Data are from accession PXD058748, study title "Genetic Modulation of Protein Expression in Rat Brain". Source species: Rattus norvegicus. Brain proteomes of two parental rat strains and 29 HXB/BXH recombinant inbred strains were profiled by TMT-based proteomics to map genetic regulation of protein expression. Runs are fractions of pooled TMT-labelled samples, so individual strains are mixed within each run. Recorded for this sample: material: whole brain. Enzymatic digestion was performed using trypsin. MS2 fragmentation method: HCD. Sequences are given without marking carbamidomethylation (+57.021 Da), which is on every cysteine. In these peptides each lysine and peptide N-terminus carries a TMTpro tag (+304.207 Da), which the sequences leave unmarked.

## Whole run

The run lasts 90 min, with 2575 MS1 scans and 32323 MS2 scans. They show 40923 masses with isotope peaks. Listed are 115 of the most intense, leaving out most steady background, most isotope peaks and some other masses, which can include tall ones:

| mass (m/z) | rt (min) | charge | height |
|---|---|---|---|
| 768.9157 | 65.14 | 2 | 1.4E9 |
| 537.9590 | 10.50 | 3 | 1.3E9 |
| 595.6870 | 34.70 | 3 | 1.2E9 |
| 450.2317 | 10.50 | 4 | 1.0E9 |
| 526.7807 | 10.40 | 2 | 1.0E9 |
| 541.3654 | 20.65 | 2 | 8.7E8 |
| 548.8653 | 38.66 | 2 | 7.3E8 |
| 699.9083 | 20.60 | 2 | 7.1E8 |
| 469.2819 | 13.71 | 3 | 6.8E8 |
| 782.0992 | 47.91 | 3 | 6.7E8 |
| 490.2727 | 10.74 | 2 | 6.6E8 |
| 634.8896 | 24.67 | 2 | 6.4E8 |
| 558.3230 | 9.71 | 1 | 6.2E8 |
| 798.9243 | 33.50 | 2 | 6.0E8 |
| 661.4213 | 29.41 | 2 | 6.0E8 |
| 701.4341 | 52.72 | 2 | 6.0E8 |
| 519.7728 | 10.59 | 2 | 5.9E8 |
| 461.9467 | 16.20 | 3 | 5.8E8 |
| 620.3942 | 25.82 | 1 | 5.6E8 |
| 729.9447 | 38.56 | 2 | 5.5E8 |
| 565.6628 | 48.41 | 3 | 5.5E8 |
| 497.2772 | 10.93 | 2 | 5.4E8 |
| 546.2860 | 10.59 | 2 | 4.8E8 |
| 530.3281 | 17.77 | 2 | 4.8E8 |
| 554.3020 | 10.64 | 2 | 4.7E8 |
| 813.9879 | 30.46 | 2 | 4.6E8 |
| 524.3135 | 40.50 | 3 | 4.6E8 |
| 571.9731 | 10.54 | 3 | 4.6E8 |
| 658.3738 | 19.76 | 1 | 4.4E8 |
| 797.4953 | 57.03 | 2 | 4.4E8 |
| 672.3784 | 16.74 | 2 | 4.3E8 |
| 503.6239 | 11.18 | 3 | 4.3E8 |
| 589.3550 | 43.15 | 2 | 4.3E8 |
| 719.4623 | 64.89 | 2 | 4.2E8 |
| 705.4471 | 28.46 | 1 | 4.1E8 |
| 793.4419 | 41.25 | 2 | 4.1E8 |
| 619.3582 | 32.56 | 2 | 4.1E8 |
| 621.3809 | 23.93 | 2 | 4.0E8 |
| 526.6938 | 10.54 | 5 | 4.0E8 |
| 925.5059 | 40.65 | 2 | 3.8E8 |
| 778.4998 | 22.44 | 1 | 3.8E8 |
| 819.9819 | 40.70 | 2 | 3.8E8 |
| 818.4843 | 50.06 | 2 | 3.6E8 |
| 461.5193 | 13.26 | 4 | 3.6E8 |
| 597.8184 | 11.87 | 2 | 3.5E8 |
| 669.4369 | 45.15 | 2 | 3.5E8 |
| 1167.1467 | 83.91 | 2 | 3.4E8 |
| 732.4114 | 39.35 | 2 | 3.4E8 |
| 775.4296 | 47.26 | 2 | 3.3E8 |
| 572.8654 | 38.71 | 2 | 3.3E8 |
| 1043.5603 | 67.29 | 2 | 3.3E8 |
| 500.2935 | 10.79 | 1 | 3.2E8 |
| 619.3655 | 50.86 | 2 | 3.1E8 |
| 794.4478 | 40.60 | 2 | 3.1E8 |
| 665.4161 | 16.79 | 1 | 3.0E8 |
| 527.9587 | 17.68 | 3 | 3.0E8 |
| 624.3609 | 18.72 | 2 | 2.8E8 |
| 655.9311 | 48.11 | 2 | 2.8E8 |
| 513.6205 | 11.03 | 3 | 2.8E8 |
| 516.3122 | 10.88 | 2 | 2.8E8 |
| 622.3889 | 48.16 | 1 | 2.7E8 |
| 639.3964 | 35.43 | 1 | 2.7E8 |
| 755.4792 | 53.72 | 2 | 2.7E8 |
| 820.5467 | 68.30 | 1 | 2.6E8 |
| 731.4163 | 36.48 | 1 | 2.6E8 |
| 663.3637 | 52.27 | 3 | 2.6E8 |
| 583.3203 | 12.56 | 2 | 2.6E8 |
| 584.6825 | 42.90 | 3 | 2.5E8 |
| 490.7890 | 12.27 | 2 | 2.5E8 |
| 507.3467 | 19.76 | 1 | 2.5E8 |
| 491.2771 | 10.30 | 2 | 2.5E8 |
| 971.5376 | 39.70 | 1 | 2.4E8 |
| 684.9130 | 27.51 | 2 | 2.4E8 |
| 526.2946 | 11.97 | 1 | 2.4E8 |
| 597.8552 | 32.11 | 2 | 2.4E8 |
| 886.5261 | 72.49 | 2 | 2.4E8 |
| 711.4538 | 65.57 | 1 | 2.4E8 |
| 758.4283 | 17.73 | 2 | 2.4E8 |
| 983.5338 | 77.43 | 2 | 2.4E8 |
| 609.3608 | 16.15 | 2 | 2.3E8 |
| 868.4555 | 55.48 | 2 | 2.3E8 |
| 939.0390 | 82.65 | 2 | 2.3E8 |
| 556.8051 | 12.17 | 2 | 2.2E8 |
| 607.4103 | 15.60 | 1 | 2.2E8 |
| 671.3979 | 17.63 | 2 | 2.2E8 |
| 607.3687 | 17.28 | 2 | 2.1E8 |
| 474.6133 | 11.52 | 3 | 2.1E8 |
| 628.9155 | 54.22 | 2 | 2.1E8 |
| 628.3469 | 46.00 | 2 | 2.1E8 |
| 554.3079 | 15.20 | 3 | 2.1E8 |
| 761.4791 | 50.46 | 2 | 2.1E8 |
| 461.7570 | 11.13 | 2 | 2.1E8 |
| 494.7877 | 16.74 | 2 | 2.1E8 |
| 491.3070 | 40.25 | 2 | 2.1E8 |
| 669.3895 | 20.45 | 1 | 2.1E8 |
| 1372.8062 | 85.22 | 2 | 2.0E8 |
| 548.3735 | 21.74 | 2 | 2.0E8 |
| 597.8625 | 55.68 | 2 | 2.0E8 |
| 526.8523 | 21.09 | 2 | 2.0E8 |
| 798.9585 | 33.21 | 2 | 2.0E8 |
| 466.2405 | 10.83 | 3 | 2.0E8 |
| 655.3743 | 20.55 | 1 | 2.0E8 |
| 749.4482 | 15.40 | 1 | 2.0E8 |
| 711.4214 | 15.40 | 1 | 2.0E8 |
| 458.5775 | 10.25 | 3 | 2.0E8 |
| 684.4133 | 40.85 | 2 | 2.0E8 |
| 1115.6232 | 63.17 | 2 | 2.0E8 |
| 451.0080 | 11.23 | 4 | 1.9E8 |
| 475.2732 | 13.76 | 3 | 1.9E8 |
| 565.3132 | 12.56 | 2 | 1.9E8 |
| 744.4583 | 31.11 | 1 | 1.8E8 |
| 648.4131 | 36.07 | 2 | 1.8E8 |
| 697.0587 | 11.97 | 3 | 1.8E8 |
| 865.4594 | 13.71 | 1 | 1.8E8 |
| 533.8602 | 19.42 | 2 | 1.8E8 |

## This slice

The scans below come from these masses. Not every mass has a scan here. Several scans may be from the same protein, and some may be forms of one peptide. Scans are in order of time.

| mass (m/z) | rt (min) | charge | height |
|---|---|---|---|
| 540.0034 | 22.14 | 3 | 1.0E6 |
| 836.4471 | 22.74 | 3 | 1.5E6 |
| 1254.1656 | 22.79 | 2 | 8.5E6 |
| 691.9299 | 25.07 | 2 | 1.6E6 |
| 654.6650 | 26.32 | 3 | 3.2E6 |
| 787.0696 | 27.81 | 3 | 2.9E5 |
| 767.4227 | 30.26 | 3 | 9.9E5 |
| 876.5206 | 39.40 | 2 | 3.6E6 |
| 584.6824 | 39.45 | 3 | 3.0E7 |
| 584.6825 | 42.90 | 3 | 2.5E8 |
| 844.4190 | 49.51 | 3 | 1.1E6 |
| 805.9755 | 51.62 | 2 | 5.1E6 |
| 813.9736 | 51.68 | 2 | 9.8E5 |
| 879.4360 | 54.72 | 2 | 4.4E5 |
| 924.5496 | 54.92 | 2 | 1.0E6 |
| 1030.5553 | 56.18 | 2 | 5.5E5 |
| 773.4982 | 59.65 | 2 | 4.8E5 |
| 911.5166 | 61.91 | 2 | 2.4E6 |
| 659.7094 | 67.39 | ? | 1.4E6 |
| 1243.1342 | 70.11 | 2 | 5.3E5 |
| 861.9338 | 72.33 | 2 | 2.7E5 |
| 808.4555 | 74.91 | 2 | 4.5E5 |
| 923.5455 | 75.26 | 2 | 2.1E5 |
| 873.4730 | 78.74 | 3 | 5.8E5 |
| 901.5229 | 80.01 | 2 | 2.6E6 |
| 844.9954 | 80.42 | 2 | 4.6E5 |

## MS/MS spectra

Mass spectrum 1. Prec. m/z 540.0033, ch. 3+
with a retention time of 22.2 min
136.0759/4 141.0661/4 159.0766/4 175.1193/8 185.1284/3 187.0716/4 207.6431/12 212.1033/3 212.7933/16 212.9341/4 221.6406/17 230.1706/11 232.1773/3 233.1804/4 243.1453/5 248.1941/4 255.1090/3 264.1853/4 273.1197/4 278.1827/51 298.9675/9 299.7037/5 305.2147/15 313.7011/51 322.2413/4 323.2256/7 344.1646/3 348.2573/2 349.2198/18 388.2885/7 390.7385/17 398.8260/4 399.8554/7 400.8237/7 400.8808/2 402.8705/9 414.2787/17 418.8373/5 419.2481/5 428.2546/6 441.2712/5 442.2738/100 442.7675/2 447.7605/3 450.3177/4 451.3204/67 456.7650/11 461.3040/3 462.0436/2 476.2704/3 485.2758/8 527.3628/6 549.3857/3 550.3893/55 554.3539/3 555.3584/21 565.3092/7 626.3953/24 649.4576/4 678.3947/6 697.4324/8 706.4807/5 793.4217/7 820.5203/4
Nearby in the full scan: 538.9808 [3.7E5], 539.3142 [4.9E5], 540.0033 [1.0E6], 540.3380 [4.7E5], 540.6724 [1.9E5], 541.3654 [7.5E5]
Possible peptides:
  HLAATGGGVVK [0.99]
Fragment matches: {"internal-TG-H2O": 141.0661, "internal-TG": 159.0766, "internal-LA": 185.1284, "b1^2": 221.6406, "internal-TGGG": 273.1197, "b2^2": 278.1827, "tag ion": 305.2147, "b3^2": 313.7011, "b4^2": 349.2198, "b5-H2O^2": 390.7385, "a1": 414.2787, "b6-H2O^2": 419.2481, "b6^2": 428.2546, "b1": 442.2738, "b7-H2O^2": 447.7605, "y1": 451.3204, "b7^2": 456.7650, "b8-H2O^2": 476.2704, "b8^2": 485.2758, "a2": 527.3628, "y2": 550.3893, "b2": 555.3584, "b3": 626.3953, "y3": 649.4576, "b4": 697.4324, "y4": 706.4807, "y6": 820.5203}

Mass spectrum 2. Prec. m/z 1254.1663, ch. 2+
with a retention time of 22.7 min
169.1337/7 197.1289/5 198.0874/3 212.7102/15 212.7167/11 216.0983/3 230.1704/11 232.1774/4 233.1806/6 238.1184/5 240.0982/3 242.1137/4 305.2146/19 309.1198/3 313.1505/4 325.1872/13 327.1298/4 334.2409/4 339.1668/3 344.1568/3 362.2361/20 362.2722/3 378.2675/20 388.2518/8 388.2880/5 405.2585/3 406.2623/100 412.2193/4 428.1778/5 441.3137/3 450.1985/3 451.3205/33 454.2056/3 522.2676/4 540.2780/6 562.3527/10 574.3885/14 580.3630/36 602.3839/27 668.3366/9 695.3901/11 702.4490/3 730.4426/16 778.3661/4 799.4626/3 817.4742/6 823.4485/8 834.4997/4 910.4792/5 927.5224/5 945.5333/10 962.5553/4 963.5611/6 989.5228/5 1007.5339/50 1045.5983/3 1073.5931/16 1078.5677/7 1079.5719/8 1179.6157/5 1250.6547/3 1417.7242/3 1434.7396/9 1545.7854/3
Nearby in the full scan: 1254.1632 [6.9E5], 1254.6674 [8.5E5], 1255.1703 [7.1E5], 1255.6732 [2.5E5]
Possible peptides:
  TPVQSQQPSATAPSGADEK [0.99]
Fragment matches: {"internal-PV-CO": 169.1337, "internal-PV": 197.1289, "internal-QS-H2O": 198.0874, "internal-QS": 216.0983, "internal-PSG": 242.1137, "tag ion": 305.2146, "internal-QPS": 313.1505, "internal-PVQ": 325.1872, "internal-QSQ": 344.1568, "a1": 378.2675, "b1": 406.2623, "internal-PVQS": 412.2193, "internal-PSGAD": 428.1778, "y1": 451.3205, "internal-PVQSQ": 540.2780, "y2-H2O": 562.3527, "a3": 574.3885, "y2": 580.3630, "b3": 602.3839, "internal-PVQSQQ": 668.3366, "y3": 695.3901, "a4": 702.4490, "b4": 730.4426, "b5-H2O": 799.4626, "b5": 817.4742, "y5": 823.4485, "y6": 910.4792, "b6-H2O": 927.5224, "b6": 945.5333, "y7-H2O": 989.5228, "y7": 1007.5339, "a7": 1045.5983, "b7": 1073.5931, "y8": 1078.5677, "y8+i": 1079.5719, "y9": 1179.6157, "y10": 1250.6547, "y12-NH3": 1417.7242, "y12": 1434.7396, "y13-NH3": 1545.7854}

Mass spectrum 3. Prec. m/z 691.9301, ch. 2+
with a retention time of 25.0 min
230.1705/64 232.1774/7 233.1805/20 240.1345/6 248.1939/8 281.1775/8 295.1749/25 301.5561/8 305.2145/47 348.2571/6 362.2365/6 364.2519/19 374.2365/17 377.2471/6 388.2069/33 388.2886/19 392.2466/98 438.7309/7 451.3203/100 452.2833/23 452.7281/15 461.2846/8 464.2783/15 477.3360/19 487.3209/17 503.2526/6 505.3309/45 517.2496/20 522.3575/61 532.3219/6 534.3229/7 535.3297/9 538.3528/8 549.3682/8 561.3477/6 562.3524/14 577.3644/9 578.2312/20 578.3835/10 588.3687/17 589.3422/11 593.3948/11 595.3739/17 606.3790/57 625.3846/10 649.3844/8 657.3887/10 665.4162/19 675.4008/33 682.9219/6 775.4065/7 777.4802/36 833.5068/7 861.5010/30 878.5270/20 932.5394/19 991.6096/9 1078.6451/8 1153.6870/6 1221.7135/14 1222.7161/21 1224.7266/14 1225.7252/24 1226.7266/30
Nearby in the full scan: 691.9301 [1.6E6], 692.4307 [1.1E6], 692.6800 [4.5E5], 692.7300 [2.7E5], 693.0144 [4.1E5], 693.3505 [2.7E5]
Possible peptides:
  SLTSPAAK [0.98]
Fragment matches: {"internal-PAA": 240.1345, "tag ion": 305.2145, "a1": 364.2519, "b1": 392.2466, "y1": 451.3203, "a2": 477.3360, "b2-H2O": 487.3209, "b2": 505.3309, "y2": 522.3575, "a3": 578.3835, "b3-H2O": 588.3687, "y3": 593.3948, "b3": 606.3790, "b4-H2O": 675.4008, "parent-H2O^2": 682.9219, "y5": 777.4802, "a6": 833.5068, "b6": 861.5010, "y6": 878.5270, "b7": 932.5394, "y7": 991.6096}

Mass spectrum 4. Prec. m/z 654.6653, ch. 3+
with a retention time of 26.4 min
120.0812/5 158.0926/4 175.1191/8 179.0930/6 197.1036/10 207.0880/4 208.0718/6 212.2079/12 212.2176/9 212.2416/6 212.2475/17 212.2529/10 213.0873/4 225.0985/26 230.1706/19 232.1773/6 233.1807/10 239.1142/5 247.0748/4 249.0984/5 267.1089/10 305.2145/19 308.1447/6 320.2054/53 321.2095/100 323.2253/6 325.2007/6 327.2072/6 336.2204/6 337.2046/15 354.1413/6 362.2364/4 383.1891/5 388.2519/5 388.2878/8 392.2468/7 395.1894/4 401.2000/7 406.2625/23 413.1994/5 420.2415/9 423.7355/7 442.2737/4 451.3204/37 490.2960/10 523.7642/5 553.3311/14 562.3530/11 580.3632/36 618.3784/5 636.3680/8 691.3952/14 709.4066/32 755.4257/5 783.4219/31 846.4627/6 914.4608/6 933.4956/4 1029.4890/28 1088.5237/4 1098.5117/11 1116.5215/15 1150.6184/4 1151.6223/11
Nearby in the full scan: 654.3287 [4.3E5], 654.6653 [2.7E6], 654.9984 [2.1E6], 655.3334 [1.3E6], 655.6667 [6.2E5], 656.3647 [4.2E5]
Possible peptides:
  TFTEMDSHEEK [0.99]
Fragment matches: {"imm F": 120.0812, "tag ion": 305.2145, "internal-SHE": 354.1413, "b1": 406.2625, "y4^2": 423.7355, "y1": 451.3204, "b2": 553.3311, "y2-H2O": 562.3530, "y2": 580.3632, "b3-H2O": 636.3680, "y3-H2O": 691.3952, "y3": 709.4066, "a4": 755.4257, "b4": 783.4219, "y4": 846.4627, "b5": 914.4608, "y5": 933.4956, "b6": 1029.4890, "a7": 1088.5237, "b7-H2O": 1098.5117, "b7": 1116.5215}

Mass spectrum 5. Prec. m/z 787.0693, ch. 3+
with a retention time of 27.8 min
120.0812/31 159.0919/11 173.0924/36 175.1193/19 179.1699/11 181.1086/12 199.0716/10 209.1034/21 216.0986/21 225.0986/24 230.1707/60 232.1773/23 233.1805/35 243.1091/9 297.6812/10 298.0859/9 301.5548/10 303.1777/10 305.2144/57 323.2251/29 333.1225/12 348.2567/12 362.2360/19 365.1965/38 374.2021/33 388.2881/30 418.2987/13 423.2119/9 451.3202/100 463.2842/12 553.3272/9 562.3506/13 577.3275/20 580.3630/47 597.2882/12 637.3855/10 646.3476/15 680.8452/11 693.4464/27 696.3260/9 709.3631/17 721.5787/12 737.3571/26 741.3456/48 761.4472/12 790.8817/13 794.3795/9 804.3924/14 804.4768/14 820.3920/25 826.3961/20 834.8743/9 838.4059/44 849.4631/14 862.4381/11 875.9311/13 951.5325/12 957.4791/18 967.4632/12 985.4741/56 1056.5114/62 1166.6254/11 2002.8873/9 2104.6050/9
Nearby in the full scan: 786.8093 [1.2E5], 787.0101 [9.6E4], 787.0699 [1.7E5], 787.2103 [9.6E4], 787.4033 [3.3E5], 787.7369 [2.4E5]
Possible peptides:
  GTNCTFAHSQEELEK [0.99]
Fragment matches: {"imm F": 120.0812, "tag ion": 305.2144, "b1": 362.2360, "y1": 451.3202, "b2": 463.2842, "y2-H2O": 562.3506, "b3": 577.3275, "y2": 580.3630, "b8^2": 597.2882, "y3": 693.4464, "b10-NH3^2": 696.3260, "a4": 709.3631, "b4": 737.3571, "y4-H2O": 804.4768, "b5-H2O": 820.3920, "b5": 838.4059, "y5": 951.5325, "a6": 957.4791, "b6-H2O": 967.4632, "b6": 985.4741, "b7": 1056.5114, "y7": 1166.6254}

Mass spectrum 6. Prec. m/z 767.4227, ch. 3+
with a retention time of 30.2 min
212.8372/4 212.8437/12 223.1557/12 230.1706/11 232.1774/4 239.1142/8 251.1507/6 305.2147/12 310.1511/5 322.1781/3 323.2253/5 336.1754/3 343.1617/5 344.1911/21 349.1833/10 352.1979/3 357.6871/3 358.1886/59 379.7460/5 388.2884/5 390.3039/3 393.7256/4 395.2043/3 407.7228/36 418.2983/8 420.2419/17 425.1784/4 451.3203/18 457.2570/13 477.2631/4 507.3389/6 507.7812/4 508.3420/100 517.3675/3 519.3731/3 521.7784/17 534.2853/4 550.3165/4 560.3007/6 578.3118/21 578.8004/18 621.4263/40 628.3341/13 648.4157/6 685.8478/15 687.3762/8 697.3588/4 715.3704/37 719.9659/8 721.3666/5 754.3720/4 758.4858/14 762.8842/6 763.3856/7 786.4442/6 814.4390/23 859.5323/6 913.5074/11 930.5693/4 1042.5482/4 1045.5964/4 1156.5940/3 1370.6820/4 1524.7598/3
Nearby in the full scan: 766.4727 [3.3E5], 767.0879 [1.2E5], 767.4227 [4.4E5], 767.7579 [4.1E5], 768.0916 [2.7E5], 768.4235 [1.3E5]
Possible peptides:
  DGTHVVENVDATHIGK [0.99]
Fragment matches: {"internal-HI-CO": 223.1557, "internal-TH": 239.1142, "internal-HI": 251.1507, "tag ion": 305.2147, "internal-ATH": 310.1511, "internal-VEN": 343.1617, "b4-H2O^2": 349.1833, "internal-THI": 352.1979, "b4^2": 358.1886, "y4^2": 379.7460, "internal-GTHV": 395.2043, "b5^2": 407.7228, "b1": 420.2419, "internal-DATH": 425.1784, "y1": 451.3203, "b6^2": 457.2570, "b2": 477.2631, "y2": 508.3420, "b7^2": 521.7784, "a3": 550.3165, "b3-H2O": 560.3007, "b3": 578.3118, "b8^2": 578.8004, "y3": 621.4263, "b9^2": 628.3341, "b10^2": 685.8478, "a4": 687.3762, "b4-H2O": 697.3588, "b4": 715.3704, "b11^2": 721.3666, "y4": 758.4858, "b12-H2O^2": 762.8842, "b12-H2O^2+i": 763.3856, "a5": 786.4442, "b5": 814.4390, "y5": 859.5323, "b6": 913.5074, "y6": 930.5693, "b7": 1042.5482, "y7": 1045.5964, "b8": 1156.5940, "b10": 1370.6820, "b12-H2O": 1524.7598}

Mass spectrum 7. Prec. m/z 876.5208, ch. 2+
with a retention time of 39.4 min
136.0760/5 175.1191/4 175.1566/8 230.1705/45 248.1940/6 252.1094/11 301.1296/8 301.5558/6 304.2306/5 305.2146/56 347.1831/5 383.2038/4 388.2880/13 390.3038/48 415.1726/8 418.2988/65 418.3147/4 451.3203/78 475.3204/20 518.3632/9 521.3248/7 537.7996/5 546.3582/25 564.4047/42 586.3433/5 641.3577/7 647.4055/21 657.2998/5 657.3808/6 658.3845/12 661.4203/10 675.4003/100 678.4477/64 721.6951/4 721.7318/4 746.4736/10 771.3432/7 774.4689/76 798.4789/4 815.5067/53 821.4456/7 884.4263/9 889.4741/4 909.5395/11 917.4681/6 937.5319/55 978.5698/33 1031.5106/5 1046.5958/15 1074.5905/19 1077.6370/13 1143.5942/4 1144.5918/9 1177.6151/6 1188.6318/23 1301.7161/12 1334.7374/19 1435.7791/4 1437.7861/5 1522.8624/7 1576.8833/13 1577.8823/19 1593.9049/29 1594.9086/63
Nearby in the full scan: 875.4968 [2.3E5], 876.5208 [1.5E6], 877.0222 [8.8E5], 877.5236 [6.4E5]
Possible peptides:
  IGAEVYHNLK [0.99]
Fragment matches: {"imm Y": 136.0760, "internal-HN": 252.1094, "internal-YH": 301.1296, "tag ion": 305.2146, "a1": 390.3038, "internal-YHN": 415.1726, "b1": 418.2988, "y1": 451.3203, "b2": 475.3204, "a3": 518.3632, "b7^2": 537.7996, "b3": 546.3582, "y2": 564.4047, "a4": 647.4055, "y3-NH3": 661.4203, "b4": 675.4003, "y3": 678.4477, "a5": 746.4736, "b5": 774.4689, "y4-NH3": 798.4789, "y4": 815.5067, "a6": 909.5395, "b6": 937.5319, "y5": 978.5698, "a7": 1046.5958, "b7": 1074.5905, "y6": 1077.6370, "b8": 1188.6318, "b9": 1301.7161, "y9": 1334.7374}

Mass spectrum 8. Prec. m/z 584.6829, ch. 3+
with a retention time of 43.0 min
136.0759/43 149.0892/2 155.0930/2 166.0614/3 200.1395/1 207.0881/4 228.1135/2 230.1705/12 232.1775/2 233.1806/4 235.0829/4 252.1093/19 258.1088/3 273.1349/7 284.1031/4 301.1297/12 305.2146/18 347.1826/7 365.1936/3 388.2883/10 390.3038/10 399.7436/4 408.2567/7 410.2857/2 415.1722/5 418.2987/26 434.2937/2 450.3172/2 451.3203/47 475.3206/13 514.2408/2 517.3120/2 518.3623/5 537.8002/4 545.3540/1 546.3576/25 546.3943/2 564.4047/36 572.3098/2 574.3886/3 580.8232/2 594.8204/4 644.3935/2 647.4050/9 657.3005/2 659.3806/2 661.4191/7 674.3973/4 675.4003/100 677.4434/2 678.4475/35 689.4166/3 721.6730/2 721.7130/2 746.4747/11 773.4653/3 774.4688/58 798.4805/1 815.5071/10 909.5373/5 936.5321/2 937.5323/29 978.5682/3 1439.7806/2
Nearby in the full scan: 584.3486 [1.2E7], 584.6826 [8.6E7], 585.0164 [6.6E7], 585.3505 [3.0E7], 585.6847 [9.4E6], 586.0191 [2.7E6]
The same neutral mass as scan 7, at another charge, but 4 min later. Recurring here: that scan's b5, b6, b7^2, y1, y2, y3, y4 and y5.
Possible peptides:
  IGAEVYHNLK [0.99]
Fragment matches: {"imm Y": 136.0759, "internal-HN": 252.1093, "internal-GAE": 258.1088, "internal-YH-CO": 273.1349, "internal-YH": 301.1297, "tag ion": 305.2146, "internal-HNL": 365.1936, "a1": 390.3038, "y4-NH3^2": 399.7436, "y4^2": 408.2567, "internal-YHN": 415.1722, "b1": 418.2987, "y1-NH3": 434.2937, "y1": 451.3203, "b2": 475.3206, "internal-VYHN": 514.2408, "a3": 518.3623, "b7^2": 537.8002, "b3": 546.3576, "y2-H2O": 546.3943, "y2": 564.4047, "b8^2": 594.8204, "a4": 647.4050, "y3-NH3": 661.4191, "b4": 675.4003, "y3": 678.4475, "a5": 746.4747, "b5": 774.4688, "y4-NH3": 798.4805, "y4": 815.5071, "a6": 909.5373, "b6": 937.5323, "y5": 978.5682}

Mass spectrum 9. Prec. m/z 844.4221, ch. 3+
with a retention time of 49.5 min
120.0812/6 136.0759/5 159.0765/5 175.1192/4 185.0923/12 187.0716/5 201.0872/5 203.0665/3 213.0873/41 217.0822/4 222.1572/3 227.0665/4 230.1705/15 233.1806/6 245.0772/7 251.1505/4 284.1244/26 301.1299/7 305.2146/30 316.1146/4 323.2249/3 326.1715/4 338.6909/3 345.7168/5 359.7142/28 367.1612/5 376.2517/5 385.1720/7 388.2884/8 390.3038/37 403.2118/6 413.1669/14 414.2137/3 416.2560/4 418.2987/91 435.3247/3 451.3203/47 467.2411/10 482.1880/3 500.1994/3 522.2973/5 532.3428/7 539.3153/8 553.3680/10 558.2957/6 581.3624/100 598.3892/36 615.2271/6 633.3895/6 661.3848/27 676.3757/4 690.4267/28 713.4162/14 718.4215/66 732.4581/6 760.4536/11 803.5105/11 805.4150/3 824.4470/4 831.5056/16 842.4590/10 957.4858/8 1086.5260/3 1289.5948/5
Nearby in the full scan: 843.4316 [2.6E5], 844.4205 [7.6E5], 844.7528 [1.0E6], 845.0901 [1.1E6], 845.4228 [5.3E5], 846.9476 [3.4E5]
Possible peptides:
  IYHLPDAESDEDEDFK [0.99]
Fragment matches: {"imm F": 120.0812, "imm Y": 136.0759, "internal-DA-CO": 159.0765, "internal-PD-CO": 185.0923, "internal-DA": 187.0716, "internal-AE": 201.0872, "internal-SD": 203.0665, "internal-PD": 213.0873, "internal-ES": 217.0822, "internal-DE-H2O": 227.0665, "internal-DE": 245.0772, "internal-HL": 251.1505, "internal-PDA": 284.1244, "internal-YH": 301.1299, "tag ion": 305.2146, "internal-DAE": 316.1146, "internal-LPD": 326.1715, "b3^2": 359.7142, "a1": 390.3038, "internal-PDAE": 413.1669, "internal-YHL": 414.2137, "b4^2": 416.2560, "b1": 418.2987, "y1": 451.3203, "internal-PDAES": 500.1994, "b6^2": 522.2973, "a2": 553.3680, "b2": 581.3624, "y2": 598.3892, "internal-PDAESD": 615.2271, "a3": 690.4267, "y3": 713.4162, "b3": 718.4215, "a4": 803.5105, "y4-H2O": 824.4470, "b4": 831.5056, "y4": 842.4590, "y5": 957.4858, "y6": 1086.5260}

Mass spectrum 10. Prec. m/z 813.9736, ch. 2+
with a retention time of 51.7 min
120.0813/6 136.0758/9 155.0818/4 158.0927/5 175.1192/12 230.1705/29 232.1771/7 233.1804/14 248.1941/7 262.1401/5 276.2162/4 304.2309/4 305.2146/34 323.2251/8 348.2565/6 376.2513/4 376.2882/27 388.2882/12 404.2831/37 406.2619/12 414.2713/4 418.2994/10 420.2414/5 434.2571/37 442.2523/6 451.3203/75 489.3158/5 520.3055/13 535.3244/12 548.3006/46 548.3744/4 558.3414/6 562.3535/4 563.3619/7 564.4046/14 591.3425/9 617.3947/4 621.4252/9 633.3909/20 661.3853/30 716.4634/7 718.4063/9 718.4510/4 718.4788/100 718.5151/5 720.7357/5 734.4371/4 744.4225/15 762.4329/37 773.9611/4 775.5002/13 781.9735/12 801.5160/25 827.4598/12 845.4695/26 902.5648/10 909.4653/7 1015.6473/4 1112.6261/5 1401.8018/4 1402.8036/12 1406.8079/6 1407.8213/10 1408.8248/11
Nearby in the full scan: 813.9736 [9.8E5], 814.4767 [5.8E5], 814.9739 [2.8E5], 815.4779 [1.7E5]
Possible peptides:
  ENLTM(ox)PGLK [0.99]
Fragment matches: {"internal-PG": 155.0818, "tag ion": 305.2146, "a1": 406.2619, "b1": 434.2571, "y1": 451.3203, "a2": 520.3055, "b2": 548.3006, "y2": 564.4046, "y3": 621.4252, "a3": 633.3909, "b3": 661.3853, "y4": 718.4788, "a4": 734.4371, "b4-H2O": 744.4225, "b4": 762.4329, "parent-CH4SO^2": 781.9735, "y5-CH4SO": 801.5160, "b5-CH4SO": 845.4695, "y6-CH4SO": 902.5648, "b5": 909.4653, "y7-CH4SO": 1015.6473, "b8-CH4SO": 1112.6261}

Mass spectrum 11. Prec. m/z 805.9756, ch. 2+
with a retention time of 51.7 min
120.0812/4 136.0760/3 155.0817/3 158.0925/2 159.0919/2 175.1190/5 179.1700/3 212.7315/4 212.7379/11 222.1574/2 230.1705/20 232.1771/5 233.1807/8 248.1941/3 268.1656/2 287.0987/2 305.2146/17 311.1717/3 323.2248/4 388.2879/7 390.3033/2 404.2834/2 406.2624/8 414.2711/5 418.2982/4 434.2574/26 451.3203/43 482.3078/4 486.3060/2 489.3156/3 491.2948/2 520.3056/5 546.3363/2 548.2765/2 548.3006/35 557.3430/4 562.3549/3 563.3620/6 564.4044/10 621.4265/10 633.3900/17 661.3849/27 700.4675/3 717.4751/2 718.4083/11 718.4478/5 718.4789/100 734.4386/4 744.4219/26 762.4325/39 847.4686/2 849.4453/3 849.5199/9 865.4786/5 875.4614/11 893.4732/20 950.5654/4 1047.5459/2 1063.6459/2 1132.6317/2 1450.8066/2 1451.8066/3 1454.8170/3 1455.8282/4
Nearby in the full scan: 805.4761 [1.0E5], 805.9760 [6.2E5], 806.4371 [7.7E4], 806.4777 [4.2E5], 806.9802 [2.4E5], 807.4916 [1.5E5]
Relative to scan 10, this peptide measures about 16.00 Da lighter. Shared peaks include that scan's b1, b2, b3, b4, y1, y2, y3 and y4. Shifted by that mass: scan 10's b5 to 893.4732.
Possible peptides:
  ENLTMPGLK [0.99]
Fragment matches: {"internal-PG": 155.0817, "internal-PGL": 268.1656, "tag ion": 305.2146, "a1": 406.2624, "b1": 434.2574, "y1": 451.3203, "a2": 520.3056, "b2": 548.3006, "y2": 564.4044, "y3": 621.4265, "a3": 633.3900, "b3": 661.3849, "y4-H2O": 700.4675, "y4": 718.4789, "a4": 734.4386, "b4-H2O": 744.4219, "b4": 762.4325, "y5": 849.5199, "a5": 865.4786, "b5-H2O": 875.4614, "b5": 893.4732, "y6": 950.5654, "b7": 1047.5459, "y7": 1063.6459}

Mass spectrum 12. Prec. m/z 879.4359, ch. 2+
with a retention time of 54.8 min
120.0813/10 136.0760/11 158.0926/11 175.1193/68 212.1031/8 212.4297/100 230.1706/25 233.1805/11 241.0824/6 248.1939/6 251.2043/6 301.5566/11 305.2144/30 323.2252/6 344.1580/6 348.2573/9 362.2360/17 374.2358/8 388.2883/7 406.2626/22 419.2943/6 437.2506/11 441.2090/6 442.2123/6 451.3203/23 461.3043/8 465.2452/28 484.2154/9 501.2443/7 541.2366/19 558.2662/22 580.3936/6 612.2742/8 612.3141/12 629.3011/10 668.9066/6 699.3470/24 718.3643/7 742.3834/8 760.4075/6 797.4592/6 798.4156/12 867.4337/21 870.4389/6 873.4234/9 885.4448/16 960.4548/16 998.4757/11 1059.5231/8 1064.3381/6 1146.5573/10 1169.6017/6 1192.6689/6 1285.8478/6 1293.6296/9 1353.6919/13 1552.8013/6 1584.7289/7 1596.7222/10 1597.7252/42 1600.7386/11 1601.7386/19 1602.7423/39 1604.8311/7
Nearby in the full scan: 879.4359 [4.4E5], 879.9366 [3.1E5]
Possible peptides:
  CFSVSMLAGPNDR [0.99]
Fragment matches: {"imm F": 120.0813, "y1-NH3": 158.0926, "y1": 175.1193, "tag ion": 305.2144, "a1": 437.2506, "b1": 465.2452, "y4-NH3": 484.2154, "y4": 501.2443, "y5-NH3": 541.2366, "y5": 558.2662, "y6-NH3": 612.2742, "b2": 612.3141, "y6": 629.3011, "b3": 699.3470, "y7": 742.3834, "b4": 798.4156, "b5-H2O": 867.4337, "parent-H2O^2": 870.4389, "y8": 873.4234, "b5": 885.4448, "y9": 960.4548, "b6-H2O": 998.4757, "y10": 1059.5231, "y11": 1146.5573, "y12": 1293.6296}

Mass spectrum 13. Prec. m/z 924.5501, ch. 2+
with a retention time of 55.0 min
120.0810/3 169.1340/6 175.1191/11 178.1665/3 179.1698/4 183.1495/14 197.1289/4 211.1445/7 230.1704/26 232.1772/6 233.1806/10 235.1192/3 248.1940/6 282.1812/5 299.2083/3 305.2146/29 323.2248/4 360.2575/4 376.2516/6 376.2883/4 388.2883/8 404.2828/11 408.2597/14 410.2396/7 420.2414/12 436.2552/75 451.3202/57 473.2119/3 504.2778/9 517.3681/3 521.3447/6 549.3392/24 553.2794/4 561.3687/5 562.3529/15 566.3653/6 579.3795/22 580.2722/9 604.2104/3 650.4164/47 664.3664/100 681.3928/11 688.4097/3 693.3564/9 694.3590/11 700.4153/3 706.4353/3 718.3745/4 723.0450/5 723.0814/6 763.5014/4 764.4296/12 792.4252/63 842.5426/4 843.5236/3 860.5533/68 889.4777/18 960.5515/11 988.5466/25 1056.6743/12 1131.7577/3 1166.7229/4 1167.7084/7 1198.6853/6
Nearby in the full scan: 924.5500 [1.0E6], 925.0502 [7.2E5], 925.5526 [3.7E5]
Possible peptides:
  MLDQPVPIAQK [0.99]
Fragment matches: {"internal-PV-CO": 169.1340, "internal-PI-CO": 183.1495, "internal-PV": 197.1289, "internal-PI": 211.1445, "internal-PIA": 282.1812, "tag ion": 305.2146, "a1": 408.2597, "internal-PIAQ": 410.2396, "b1": 436.2552, "y1": 451.3202, "a2": 521.3447, "b2": 549.3392, "y2-H2O": 561.3687, "y2-NH3": 562.3529, "y2": 579.3795, "y3": 650.4164, "b3": 664.3664, "y4": 763.5014, "a4": 764.4296, "b4": 792.4252, "y5-NH3": 843.5236, "y5": 860.5533, "b5": 889.4777, "a6": 960.5515, "b6": 988.5466, "y7": 1056.6743, "y8-NH3": 1167.7084, "b8": 1198.6853}

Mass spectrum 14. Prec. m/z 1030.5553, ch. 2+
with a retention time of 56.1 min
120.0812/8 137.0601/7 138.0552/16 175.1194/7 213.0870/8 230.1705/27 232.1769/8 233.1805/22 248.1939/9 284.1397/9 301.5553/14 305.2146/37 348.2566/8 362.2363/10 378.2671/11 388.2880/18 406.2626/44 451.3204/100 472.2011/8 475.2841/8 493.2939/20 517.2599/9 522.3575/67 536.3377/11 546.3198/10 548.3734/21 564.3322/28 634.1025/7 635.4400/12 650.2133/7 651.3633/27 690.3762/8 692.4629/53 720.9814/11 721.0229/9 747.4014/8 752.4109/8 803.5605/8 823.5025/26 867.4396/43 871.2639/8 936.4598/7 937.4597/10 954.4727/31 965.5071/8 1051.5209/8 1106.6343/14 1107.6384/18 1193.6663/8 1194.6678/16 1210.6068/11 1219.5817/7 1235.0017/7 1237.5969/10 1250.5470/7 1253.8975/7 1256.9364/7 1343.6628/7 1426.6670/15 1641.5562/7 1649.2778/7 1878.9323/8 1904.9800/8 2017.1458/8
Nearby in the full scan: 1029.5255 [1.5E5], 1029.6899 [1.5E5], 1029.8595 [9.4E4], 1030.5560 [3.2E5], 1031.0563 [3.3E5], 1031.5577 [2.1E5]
Possible peptides:
  TSASTDSPWMGLAK [0.99]
Fragment matches: {"internal-PW": 284.1397, "tag ion": 305.2146, "a1": 378.2671, "b1": 406.2626, "y1": 451.3204, "internal-PWMG": 472.2011, "b2-H2O": 475.2841, "b2": 493.2939, "y2": 522.3575, "a3": 536.3377, "b3-H2O": 546.3198, "b3": 564.3322, "y3": 635.4400, "b4": 651.3633, "y4": 692.4629, "b5": 752.4109, "y5": 823.5025, "b6": 867.4396, "b7-H2O": 936.4598, "b7": 954.4727, "b8": 1051.5209, "y7": 1106.6343, "y7+i": 1107.6384, "y8": 1193.6663, "b9-H2O": 1219.5817, "b9": 1237.5969}

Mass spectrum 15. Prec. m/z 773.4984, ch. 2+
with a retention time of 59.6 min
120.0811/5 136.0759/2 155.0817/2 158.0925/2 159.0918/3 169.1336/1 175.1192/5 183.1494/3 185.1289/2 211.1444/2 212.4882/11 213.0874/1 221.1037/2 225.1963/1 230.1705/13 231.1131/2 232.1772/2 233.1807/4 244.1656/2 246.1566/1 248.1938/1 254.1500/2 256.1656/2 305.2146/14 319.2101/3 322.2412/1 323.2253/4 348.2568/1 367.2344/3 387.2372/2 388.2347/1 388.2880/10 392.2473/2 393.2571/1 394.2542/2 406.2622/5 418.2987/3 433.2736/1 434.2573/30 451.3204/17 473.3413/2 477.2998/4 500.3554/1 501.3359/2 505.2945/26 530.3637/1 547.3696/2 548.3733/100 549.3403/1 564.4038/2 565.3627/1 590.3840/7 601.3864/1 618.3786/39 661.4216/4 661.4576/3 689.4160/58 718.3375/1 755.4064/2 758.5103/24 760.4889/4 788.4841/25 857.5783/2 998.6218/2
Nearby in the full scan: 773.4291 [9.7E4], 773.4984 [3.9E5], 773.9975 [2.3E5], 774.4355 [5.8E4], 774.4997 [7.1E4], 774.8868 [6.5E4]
Possible peptides:
  EALAVPLPK [0.99]
Fragment matches: {"internal-PL-CO": 183.1494, "internal-AL": 185.1289, "internal-PL": 211.1444, "internal-ALA": 256.1656, "tag ion": 305.2146, "a1": 406.2622, "b1": 434.2573, "y1": 451.3204, "a2": 477.2998, "b2": 505.2945, "y2-H2O": 530.3637, "y2": 548.3733, "a3": 590.3840, "b3": 618.3786, "a4": 661.4216, "y3": 661.4576, "b4": 689.4160, "y4": 758.5103, "a5": 760.4889, "b5": 788.4841, "y5": 857.5783, "b7": 998.6218}

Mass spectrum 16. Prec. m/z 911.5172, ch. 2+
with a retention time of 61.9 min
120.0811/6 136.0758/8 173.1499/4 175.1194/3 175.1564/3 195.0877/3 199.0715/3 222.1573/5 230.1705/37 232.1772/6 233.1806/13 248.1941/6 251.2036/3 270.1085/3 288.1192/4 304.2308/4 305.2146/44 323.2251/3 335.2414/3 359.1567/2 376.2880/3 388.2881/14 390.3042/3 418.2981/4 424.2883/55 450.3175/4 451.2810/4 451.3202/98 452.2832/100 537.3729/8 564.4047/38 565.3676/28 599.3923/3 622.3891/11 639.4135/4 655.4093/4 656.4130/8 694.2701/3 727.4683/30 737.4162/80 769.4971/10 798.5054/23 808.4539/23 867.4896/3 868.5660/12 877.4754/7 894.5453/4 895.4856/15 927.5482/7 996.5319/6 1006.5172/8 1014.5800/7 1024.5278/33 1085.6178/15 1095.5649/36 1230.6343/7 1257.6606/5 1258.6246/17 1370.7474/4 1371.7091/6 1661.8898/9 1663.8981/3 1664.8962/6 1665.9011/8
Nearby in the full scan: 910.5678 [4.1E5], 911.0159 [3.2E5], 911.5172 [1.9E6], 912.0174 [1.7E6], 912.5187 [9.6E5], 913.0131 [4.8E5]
Possible peptides:
  FLGDASEAYLK [0.99]
Fragment matches: {"imm F": 120.0811, "imm Y": 136.0758, "internal-ASE-H2O": 270.1085, "internal-ASE": 288.1192, "tag ion": 305.2146, "internal-ASEA": 359.1567, "a1": 424.2883, "y1": 451.3202, "b1": 452.2832, "a2": 537.3729, "y2": 564.4047, "b2": 565.3676, "b3": 622.3891, "y3": 727.4683, "b4": 737.4162, "y4": 798.5054, "b5": 808.4539, "a6": 867.4896, "b6-H2O": 877.4754, "b6": 895.4856, "y5": 927.5482, "a7": 996.5319, "b7-H2O": 1006.5172, "y6": 1014.5800, "b7": 1024.5278, "y7": 1085.6178, "b8": 1095.5649, "a9": 1230.6343, "y9": 1257.6606, "b9": 1258.6246, "y10": 1370.7474, "b10": 1371.7091}

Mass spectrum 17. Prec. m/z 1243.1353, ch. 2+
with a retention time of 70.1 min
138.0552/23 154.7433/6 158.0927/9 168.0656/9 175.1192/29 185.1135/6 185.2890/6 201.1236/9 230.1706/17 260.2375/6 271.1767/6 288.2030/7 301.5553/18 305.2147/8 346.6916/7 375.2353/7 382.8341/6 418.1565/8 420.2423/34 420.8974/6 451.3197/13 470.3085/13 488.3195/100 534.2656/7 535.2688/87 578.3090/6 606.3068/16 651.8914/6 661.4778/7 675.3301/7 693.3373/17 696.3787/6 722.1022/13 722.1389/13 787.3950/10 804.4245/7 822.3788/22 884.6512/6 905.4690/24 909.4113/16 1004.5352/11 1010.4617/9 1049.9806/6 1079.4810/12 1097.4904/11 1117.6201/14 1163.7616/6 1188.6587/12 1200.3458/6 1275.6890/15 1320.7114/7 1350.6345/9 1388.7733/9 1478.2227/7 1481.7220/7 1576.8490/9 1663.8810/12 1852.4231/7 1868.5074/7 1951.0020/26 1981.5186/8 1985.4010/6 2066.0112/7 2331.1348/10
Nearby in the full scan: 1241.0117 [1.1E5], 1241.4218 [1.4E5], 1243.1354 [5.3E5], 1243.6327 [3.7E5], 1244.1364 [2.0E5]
Possible peptides:
  DDASESTSLSALVTNSDLSLR [0.99]
Fragment matches: {"y1-NH3": 158.0927, "y1": 175.1192, "internal-SL": 201.1236, "y2-NH3": 271.1767, "y2": 288.2030, "tag ion": 305.2147, "y3": 375.2353, "internal-TNSD": 418.1565, "b1": 420.2423, "y4-H2O": 470.3085, "y4": 488.3195, "b2": 535.2688, "a3": 578.3090, "b3": 606.3068, "b4-H2O": 675.3301, "b4": 693.3373, "y7-NH3": 787.3950, "y7": 804.4245, "b5": 822.3788, "y8": 905.4690, "b6": 909.4113, "y9": 1004.5352, "b7": 1010.4617, "b8-H2O": 1079.4810, "b8": 1097.4904, "y10": 1117.6201, "y11": 1188.6587, "y12": 1275.6890, "b11-H2O": 1350.6345, "y13": 1388.7733, "b12": 1481.7220, "y15": 1576.8490, "y16": 1663.8810, "y19": 1951.0020, "y20": 2066.0112}

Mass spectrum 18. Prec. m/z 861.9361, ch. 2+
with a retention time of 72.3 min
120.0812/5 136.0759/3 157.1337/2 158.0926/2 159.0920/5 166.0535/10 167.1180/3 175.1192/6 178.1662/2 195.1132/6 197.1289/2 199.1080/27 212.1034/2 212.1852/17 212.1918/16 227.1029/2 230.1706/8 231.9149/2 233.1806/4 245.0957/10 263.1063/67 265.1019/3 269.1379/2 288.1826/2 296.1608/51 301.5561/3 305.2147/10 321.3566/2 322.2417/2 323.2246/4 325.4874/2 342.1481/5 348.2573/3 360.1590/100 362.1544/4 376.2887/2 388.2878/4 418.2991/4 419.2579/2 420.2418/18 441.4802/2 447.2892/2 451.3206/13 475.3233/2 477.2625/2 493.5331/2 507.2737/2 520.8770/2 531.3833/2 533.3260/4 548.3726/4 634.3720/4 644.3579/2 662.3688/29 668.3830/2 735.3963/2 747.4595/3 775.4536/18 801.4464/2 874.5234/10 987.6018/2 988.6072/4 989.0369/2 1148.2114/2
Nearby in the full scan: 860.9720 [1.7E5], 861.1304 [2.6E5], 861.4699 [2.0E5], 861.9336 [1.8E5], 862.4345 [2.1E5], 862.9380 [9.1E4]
Possible peptides:
  DLEIVLCSEPPM(ox) [0.99]
Fragment matches: {"y1": 166.0535, "internal-PP-CO": 167.1180, "internal-PP": 195.1132, "y2-CH4SO": 199.1080, "internal-EP": 227.1029, "y2-H2O": 245.0957, "y2": 263.1063, "y3-CH4SO": 296.1608, "tag ion": 305.2147, "y3-H2O": 342.1481, "y3": 360.1590, "b1": 420.2418, "b2": 533.3260, "a3": 634.3720, "b3-H2O": 644.3579, "b3": 662.3688, "a4": 747.4595, "b4": 775.4536, "b5": 874.5234, "b6": 987.6018}

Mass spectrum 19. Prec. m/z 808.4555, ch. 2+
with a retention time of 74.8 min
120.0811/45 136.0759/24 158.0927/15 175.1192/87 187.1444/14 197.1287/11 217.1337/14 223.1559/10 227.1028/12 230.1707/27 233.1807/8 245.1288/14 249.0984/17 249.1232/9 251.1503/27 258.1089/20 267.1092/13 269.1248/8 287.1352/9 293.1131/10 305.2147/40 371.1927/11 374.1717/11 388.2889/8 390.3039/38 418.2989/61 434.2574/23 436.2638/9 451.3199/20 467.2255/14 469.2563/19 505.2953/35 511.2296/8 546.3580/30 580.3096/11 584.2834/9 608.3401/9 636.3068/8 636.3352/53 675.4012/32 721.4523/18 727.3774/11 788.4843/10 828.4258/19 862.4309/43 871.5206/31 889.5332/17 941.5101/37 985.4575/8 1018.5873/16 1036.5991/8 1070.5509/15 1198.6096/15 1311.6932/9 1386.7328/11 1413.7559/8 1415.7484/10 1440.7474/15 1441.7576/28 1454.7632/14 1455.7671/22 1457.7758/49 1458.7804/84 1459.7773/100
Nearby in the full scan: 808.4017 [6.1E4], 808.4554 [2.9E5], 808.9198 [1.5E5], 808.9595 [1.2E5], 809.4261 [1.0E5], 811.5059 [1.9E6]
Possible peptides:
  LQELTFLYER [0.99]
Fragment matches: {"imm F": 120.0811, "imm Y": 136.0759, "y1-NH3": 158.0927, "y1": 175.1192, "y2-NH3": 287.1352, "tag ion": 305.2147, "internal-QEL": 371.1927, "a1": 390.3039, "b1": 418.2989, "y3": 467.2255, "b2": 546.3580, "y4": 580.3096, "b3": 675.4012, "y5": 727.3774, "b4": 788.4843, "y6": 828.4258, "b5-H2O": 871.5206, "b5": 889.5332, "y7": 941.5101, "b6-H2O": 1018.5873, "b6": 1036.5991, "y8": 1070.5509, "y9": 1198.6096}

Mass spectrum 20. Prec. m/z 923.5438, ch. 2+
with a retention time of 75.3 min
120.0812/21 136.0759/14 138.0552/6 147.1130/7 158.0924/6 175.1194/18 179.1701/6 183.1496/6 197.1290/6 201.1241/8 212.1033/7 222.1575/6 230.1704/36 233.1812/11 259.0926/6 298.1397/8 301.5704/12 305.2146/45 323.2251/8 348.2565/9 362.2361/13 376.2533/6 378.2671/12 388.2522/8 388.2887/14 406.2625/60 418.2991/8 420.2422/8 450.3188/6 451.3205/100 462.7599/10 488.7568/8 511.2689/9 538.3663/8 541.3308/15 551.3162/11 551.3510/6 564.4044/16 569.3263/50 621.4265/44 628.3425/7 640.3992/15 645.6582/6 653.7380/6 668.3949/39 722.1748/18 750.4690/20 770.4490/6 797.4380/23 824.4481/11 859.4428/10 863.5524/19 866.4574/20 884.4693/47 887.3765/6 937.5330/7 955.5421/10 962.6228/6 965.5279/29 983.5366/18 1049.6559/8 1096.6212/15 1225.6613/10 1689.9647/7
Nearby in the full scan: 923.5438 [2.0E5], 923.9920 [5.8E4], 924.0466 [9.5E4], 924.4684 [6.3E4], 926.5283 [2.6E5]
Possible peptides:
  TYVESVLEGIK [0.99]
Fragment matches: {"imm Y": 136.0759, "tag ion": 305.2146, "a1": 378.2671, "b1": 406.2625, "y1": 451.3205, "a2": 541.3308, "b2-H2O": 551.3162, "y2": 564.4044, "b2": 569.3263, "y3": 621.4265, "a3": 640.3992, "b3": 668.3949, "y4": 750.4690, "b4": 797.4380, "y5": 863.5524, "b5-H2O": 866.4574, "b5": 884.4693, "a6": 955.5421, "y6": 962.6228, "b6-H2O": 965.5279, "b6": 983.5366, "y7": 1049.6559, "b7": 1096.6212, "b8": 1225.6613}

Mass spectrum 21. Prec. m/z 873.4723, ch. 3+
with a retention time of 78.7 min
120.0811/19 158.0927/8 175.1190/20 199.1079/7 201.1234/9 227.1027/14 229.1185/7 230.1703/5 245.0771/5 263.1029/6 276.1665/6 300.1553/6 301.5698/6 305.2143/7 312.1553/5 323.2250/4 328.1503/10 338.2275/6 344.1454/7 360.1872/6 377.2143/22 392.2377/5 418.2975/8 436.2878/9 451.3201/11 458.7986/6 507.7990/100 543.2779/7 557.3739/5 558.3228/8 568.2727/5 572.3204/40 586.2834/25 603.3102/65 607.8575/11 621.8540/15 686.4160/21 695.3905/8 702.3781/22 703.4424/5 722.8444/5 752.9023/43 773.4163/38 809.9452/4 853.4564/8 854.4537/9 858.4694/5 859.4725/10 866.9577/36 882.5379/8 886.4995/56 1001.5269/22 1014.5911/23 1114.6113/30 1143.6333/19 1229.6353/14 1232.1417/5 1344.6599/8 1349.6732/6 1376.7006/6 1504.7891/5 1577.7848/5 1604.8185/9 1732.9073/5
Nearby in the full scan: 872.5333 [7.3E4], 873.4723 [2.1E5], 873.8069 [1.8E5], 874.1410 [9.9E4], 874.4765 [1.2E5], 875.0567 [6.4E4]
Possible peptides:
  LREPVDEVFDLDLAVPETTR [0.99]
Fragment matches: {"imm F": 120.0811, "y1-NH3": 158.0927, "y1": 175.1190, "internal-EP-CO": 199.1079, "internal-EV-CO": 201.1234, "internal-EP": 227.1027, "internal-EV": 229.1185, "internal-DE": 245.0771, "internal-FD": 263.1029, "y2": 276.1665, "internal-DLA": 300.1553, "tag ion": 305.2143, "internal-PVD": 312.1553, "internal-PET": 328.1503, "internal-VDE": 344.1454, "y3-NH3": 360.1872, "y3": 377.2143, "b4-NH3^2": 392.2377, "b1": 418.2975, "b6^2": 507.7990, "b2-NH3": 557.3739, "b7^2": 572.3204, "y5-NH3": 586.2834, "y5": 603.3102, "b8^2": 621.8540, "b3-NH3": 686.4160, "b9^2": 695.3905, "y6": 702.3781, "b3": 703.4424, "b10^2": 752.9023, "y7": 773.4163, "b12^2": 866.9577, "b5-NH3": 882.5379, "y8": 886.4995, "y9": 1001.5269, "b6": 1014.5911, "y10": 1114.6113, "b7": 1143.6333, "y11": 1229.6353, "y12": 1376.7006, "b10": 1504.7891, "y14": 1604.8185, "b12": 1732.9073}

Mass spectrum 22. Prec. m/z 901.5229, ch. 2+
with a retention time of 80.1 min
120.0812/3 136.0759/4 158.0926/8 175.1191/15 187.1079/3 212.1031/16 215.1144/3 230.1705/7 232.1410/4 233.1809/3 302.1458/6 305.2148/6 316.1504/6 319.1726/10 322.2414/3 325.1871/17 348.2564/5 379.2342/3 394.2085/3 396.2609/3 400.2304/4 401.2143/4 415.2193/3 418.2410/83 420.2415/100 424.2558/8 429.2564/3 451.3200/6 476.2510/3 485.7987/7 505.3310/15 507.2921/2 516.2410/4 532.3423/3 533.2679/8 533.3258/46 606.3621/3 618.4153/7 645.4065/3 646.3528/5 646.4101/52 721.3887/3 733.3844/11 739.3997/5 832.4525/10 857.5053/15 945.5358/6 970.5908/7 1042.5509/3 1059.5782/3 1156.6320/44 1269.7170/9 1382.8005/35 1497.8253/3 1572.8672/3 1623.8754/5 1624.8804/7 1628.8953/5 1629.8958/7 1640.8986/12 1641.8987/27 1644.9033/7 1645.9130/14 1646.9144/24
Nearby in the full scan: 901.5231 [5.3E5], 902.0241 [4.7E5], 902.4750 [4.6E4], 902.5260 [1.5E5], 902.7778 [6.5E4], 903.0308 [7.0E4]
Possible peptides:
  DILPNLVSLDVSGR [0.99]
Fragment matches: {"y1-NH3": 158.0926, "y1": 175.1191, "internal-VS": 187.1079, "internal-PN": 212.1031, "y2-NH3": 215.1144, "y2": 232.1410, "y3-NH3": 302.1458, "tag ion": 305.2148, "internal-SLD": 316.1504, "y3": 319.1726, "internal-LPN": 325.1871, "y4-H2O": 400.2304, "y4-NH3": 401.2143, "internal-VSLD": 415.2193, "y4": 418.2410, "b1": 420.2415, "internal-PNLV": 424.2558, "a2": 505.3310, "y5-NH3": 516.2410, "y5": 533.2679, "b2": 533.3258, "a3": 618.4153, "y6": 646.3528, "b3": 646.4101, "y7": 733.3844, "y8": 832.4525, "b5": 857.5053, "y9": 945.5358, "b6": 970.5908, "y10-NH3": 1042.5509, "y10": 1059.5782, "y11": 1156.6320, "y12": 1269.7170, "y13": 1382.8005}

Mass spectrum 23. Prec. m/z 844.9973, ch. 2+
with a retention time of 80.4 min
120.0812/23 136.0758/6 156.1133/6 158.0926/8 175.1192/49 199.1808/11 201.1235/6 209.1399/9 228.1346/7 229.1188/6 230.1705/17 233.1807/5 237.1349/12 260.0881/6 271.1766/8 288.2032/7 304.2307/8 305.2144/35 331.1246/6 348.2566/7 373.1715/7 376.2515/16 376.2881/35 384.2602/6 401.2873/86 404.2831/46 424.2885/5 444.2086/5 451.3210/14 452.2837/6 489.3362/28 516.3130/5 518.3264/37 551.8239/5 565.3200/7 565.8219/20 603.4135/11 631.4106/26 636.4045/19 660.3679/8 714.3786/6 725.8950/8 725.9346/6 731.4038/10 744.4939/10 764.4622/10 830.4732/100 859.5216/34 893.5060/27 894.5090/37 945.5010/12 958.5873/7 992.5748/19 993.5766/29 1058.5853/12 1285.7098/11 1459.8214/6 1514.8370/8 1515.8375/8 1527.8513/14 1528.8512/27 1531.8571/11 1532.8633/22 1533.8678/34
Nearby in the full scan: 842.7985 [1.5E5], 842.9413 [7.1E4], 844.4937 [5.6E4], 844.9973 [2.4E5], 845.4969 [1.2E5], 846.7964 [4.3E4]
Possible peptides:
  VNILDVASGDLIR [0.99]
Fragment matches: {"y1-NH3": 158.0926, "y1": 175.1192, "internal-LD-CO": 201.1235, "internal-NI": 228.1346, "internal-LD": 229.1188, "internal-SGD": 260.0881, "y2-NH3": 271.1766, "y2": 288.2032, "tag ion": 305.2144, "internal-ASGD": 331.1246, "internal-DVAS": 373.1715, "a1": 376.2881, "y3-NH3": 384.2602, "y3": 401.2873, "b1": 404.2831, "y4": 516.3130, "b2": 518.3264, "a3": 603.4135, "b3": 631.4106, "y6": 660.3679, "y7-NH3": 714.3786, "y7": 731.4038, "b4": 744.4939, "y8": 830.4732, "b5": 859.5216, "y9": 945.5010, "b6": 958.5873, "y10": 1058.5853, "y12": 1285.7098}

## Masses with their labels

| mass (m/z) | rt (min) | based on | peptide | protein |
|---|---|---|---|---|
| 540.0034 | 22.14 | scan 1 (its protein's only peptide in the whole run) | HLAATGGGVVK | Mettl22 (rests on one peptide) |
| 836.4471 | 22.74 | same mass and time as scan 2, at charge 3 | TPVQSQQPSATAPSGADEK | Psmd2 |
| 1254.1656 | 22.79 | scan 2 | TPVQSQQPSATAPSGADEK | Psmd2 |
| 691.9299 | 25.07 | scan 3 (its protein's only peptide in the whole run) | SLTSPAAK | Aspscr1 (rests on one peptide) |
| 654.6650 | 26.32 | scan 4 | TFTEMDSHEEK | Arcn1 |
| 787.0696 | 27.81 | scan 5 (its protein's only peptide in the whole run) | GTNCTFAHSQEELEK | Rc3h2 (rests on one peptide) |
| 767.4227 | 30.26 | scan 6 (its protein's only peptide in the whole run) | DGTHVVENVDATHIGK | F13a1 (rests on one peptide) |
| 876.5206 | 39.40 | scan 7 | IGAEVYHNLK | Eno1 |
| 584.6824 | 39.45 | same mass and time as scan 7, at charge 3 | IGAEVYHNLK | Eno1 |
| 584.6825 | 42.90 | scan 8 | IGAEVYHNLK | Eno1 |
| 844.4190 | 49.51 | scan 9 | IYHLPDAESDEDEDFK | Septin2 |
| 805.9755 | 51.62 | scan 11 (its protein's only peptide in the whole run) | ENLTMPGLK | Trappc12 (rests on one peptide) |
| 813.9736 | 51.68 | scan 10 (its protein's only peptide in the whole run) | ENLTM(ox)PGLK | Trappc12 (rests on one peptide) |
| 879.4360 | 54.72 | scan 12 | CFSVSMLAGPNDR | Ufd1 |
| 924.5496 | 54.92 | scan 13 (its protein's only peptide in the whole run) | MLDQPVPIAQK | Ube2q2l (rests on one peptide) |
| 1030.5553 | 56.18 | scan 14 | TSASTDSPWMGLAK | Zfyve1 |
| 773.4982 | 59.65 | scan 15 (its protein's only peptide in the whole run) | EALAVPLPK | UPF0415 protein C7orf25 homolog (Q5M888) (rests on one peptide) |
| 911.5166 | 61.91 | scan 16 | FLGDASEAYLK | Zfyve1 |
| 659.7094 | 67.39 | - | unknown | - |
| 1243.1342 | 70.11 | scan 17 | DDASESTSLSALVTNSDLSLR | Fgfr1op2 |
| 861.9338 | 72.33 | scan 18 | DLEIVLCSEPPM(ox) | Calb2 |
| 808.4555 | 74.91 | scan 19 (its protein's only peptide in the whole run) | LQELTFLYER | Kif5a (rests on one peptide) |
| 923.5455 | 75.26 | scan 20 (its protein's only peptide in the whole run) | TYVESVLEGIK | Adenosine deaminase-like (A0ABK0M726) (rests on one peptide) |
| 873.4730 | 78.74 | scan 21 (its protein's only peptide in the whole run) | LREPVDEVFDLDLAVPETTR | Samd14 (rests on one peptide) |
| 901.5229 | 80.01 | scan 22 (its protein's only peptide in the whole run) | DILPNLVSLDVSGR | Zyg11b (rests on one peptide) |
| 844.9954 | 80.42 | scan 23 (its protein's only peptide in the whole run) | VNILDVASGDLIR | Tbl3 (rests on one peptide) |

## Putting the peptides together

- Scans 14 and 16: 2 peptides of Zinc finger FYVE domain-containing protein 1 (Zfyve1, D4A3T4). These scans cover residues 279-289 and 488-501 of its 777 residues.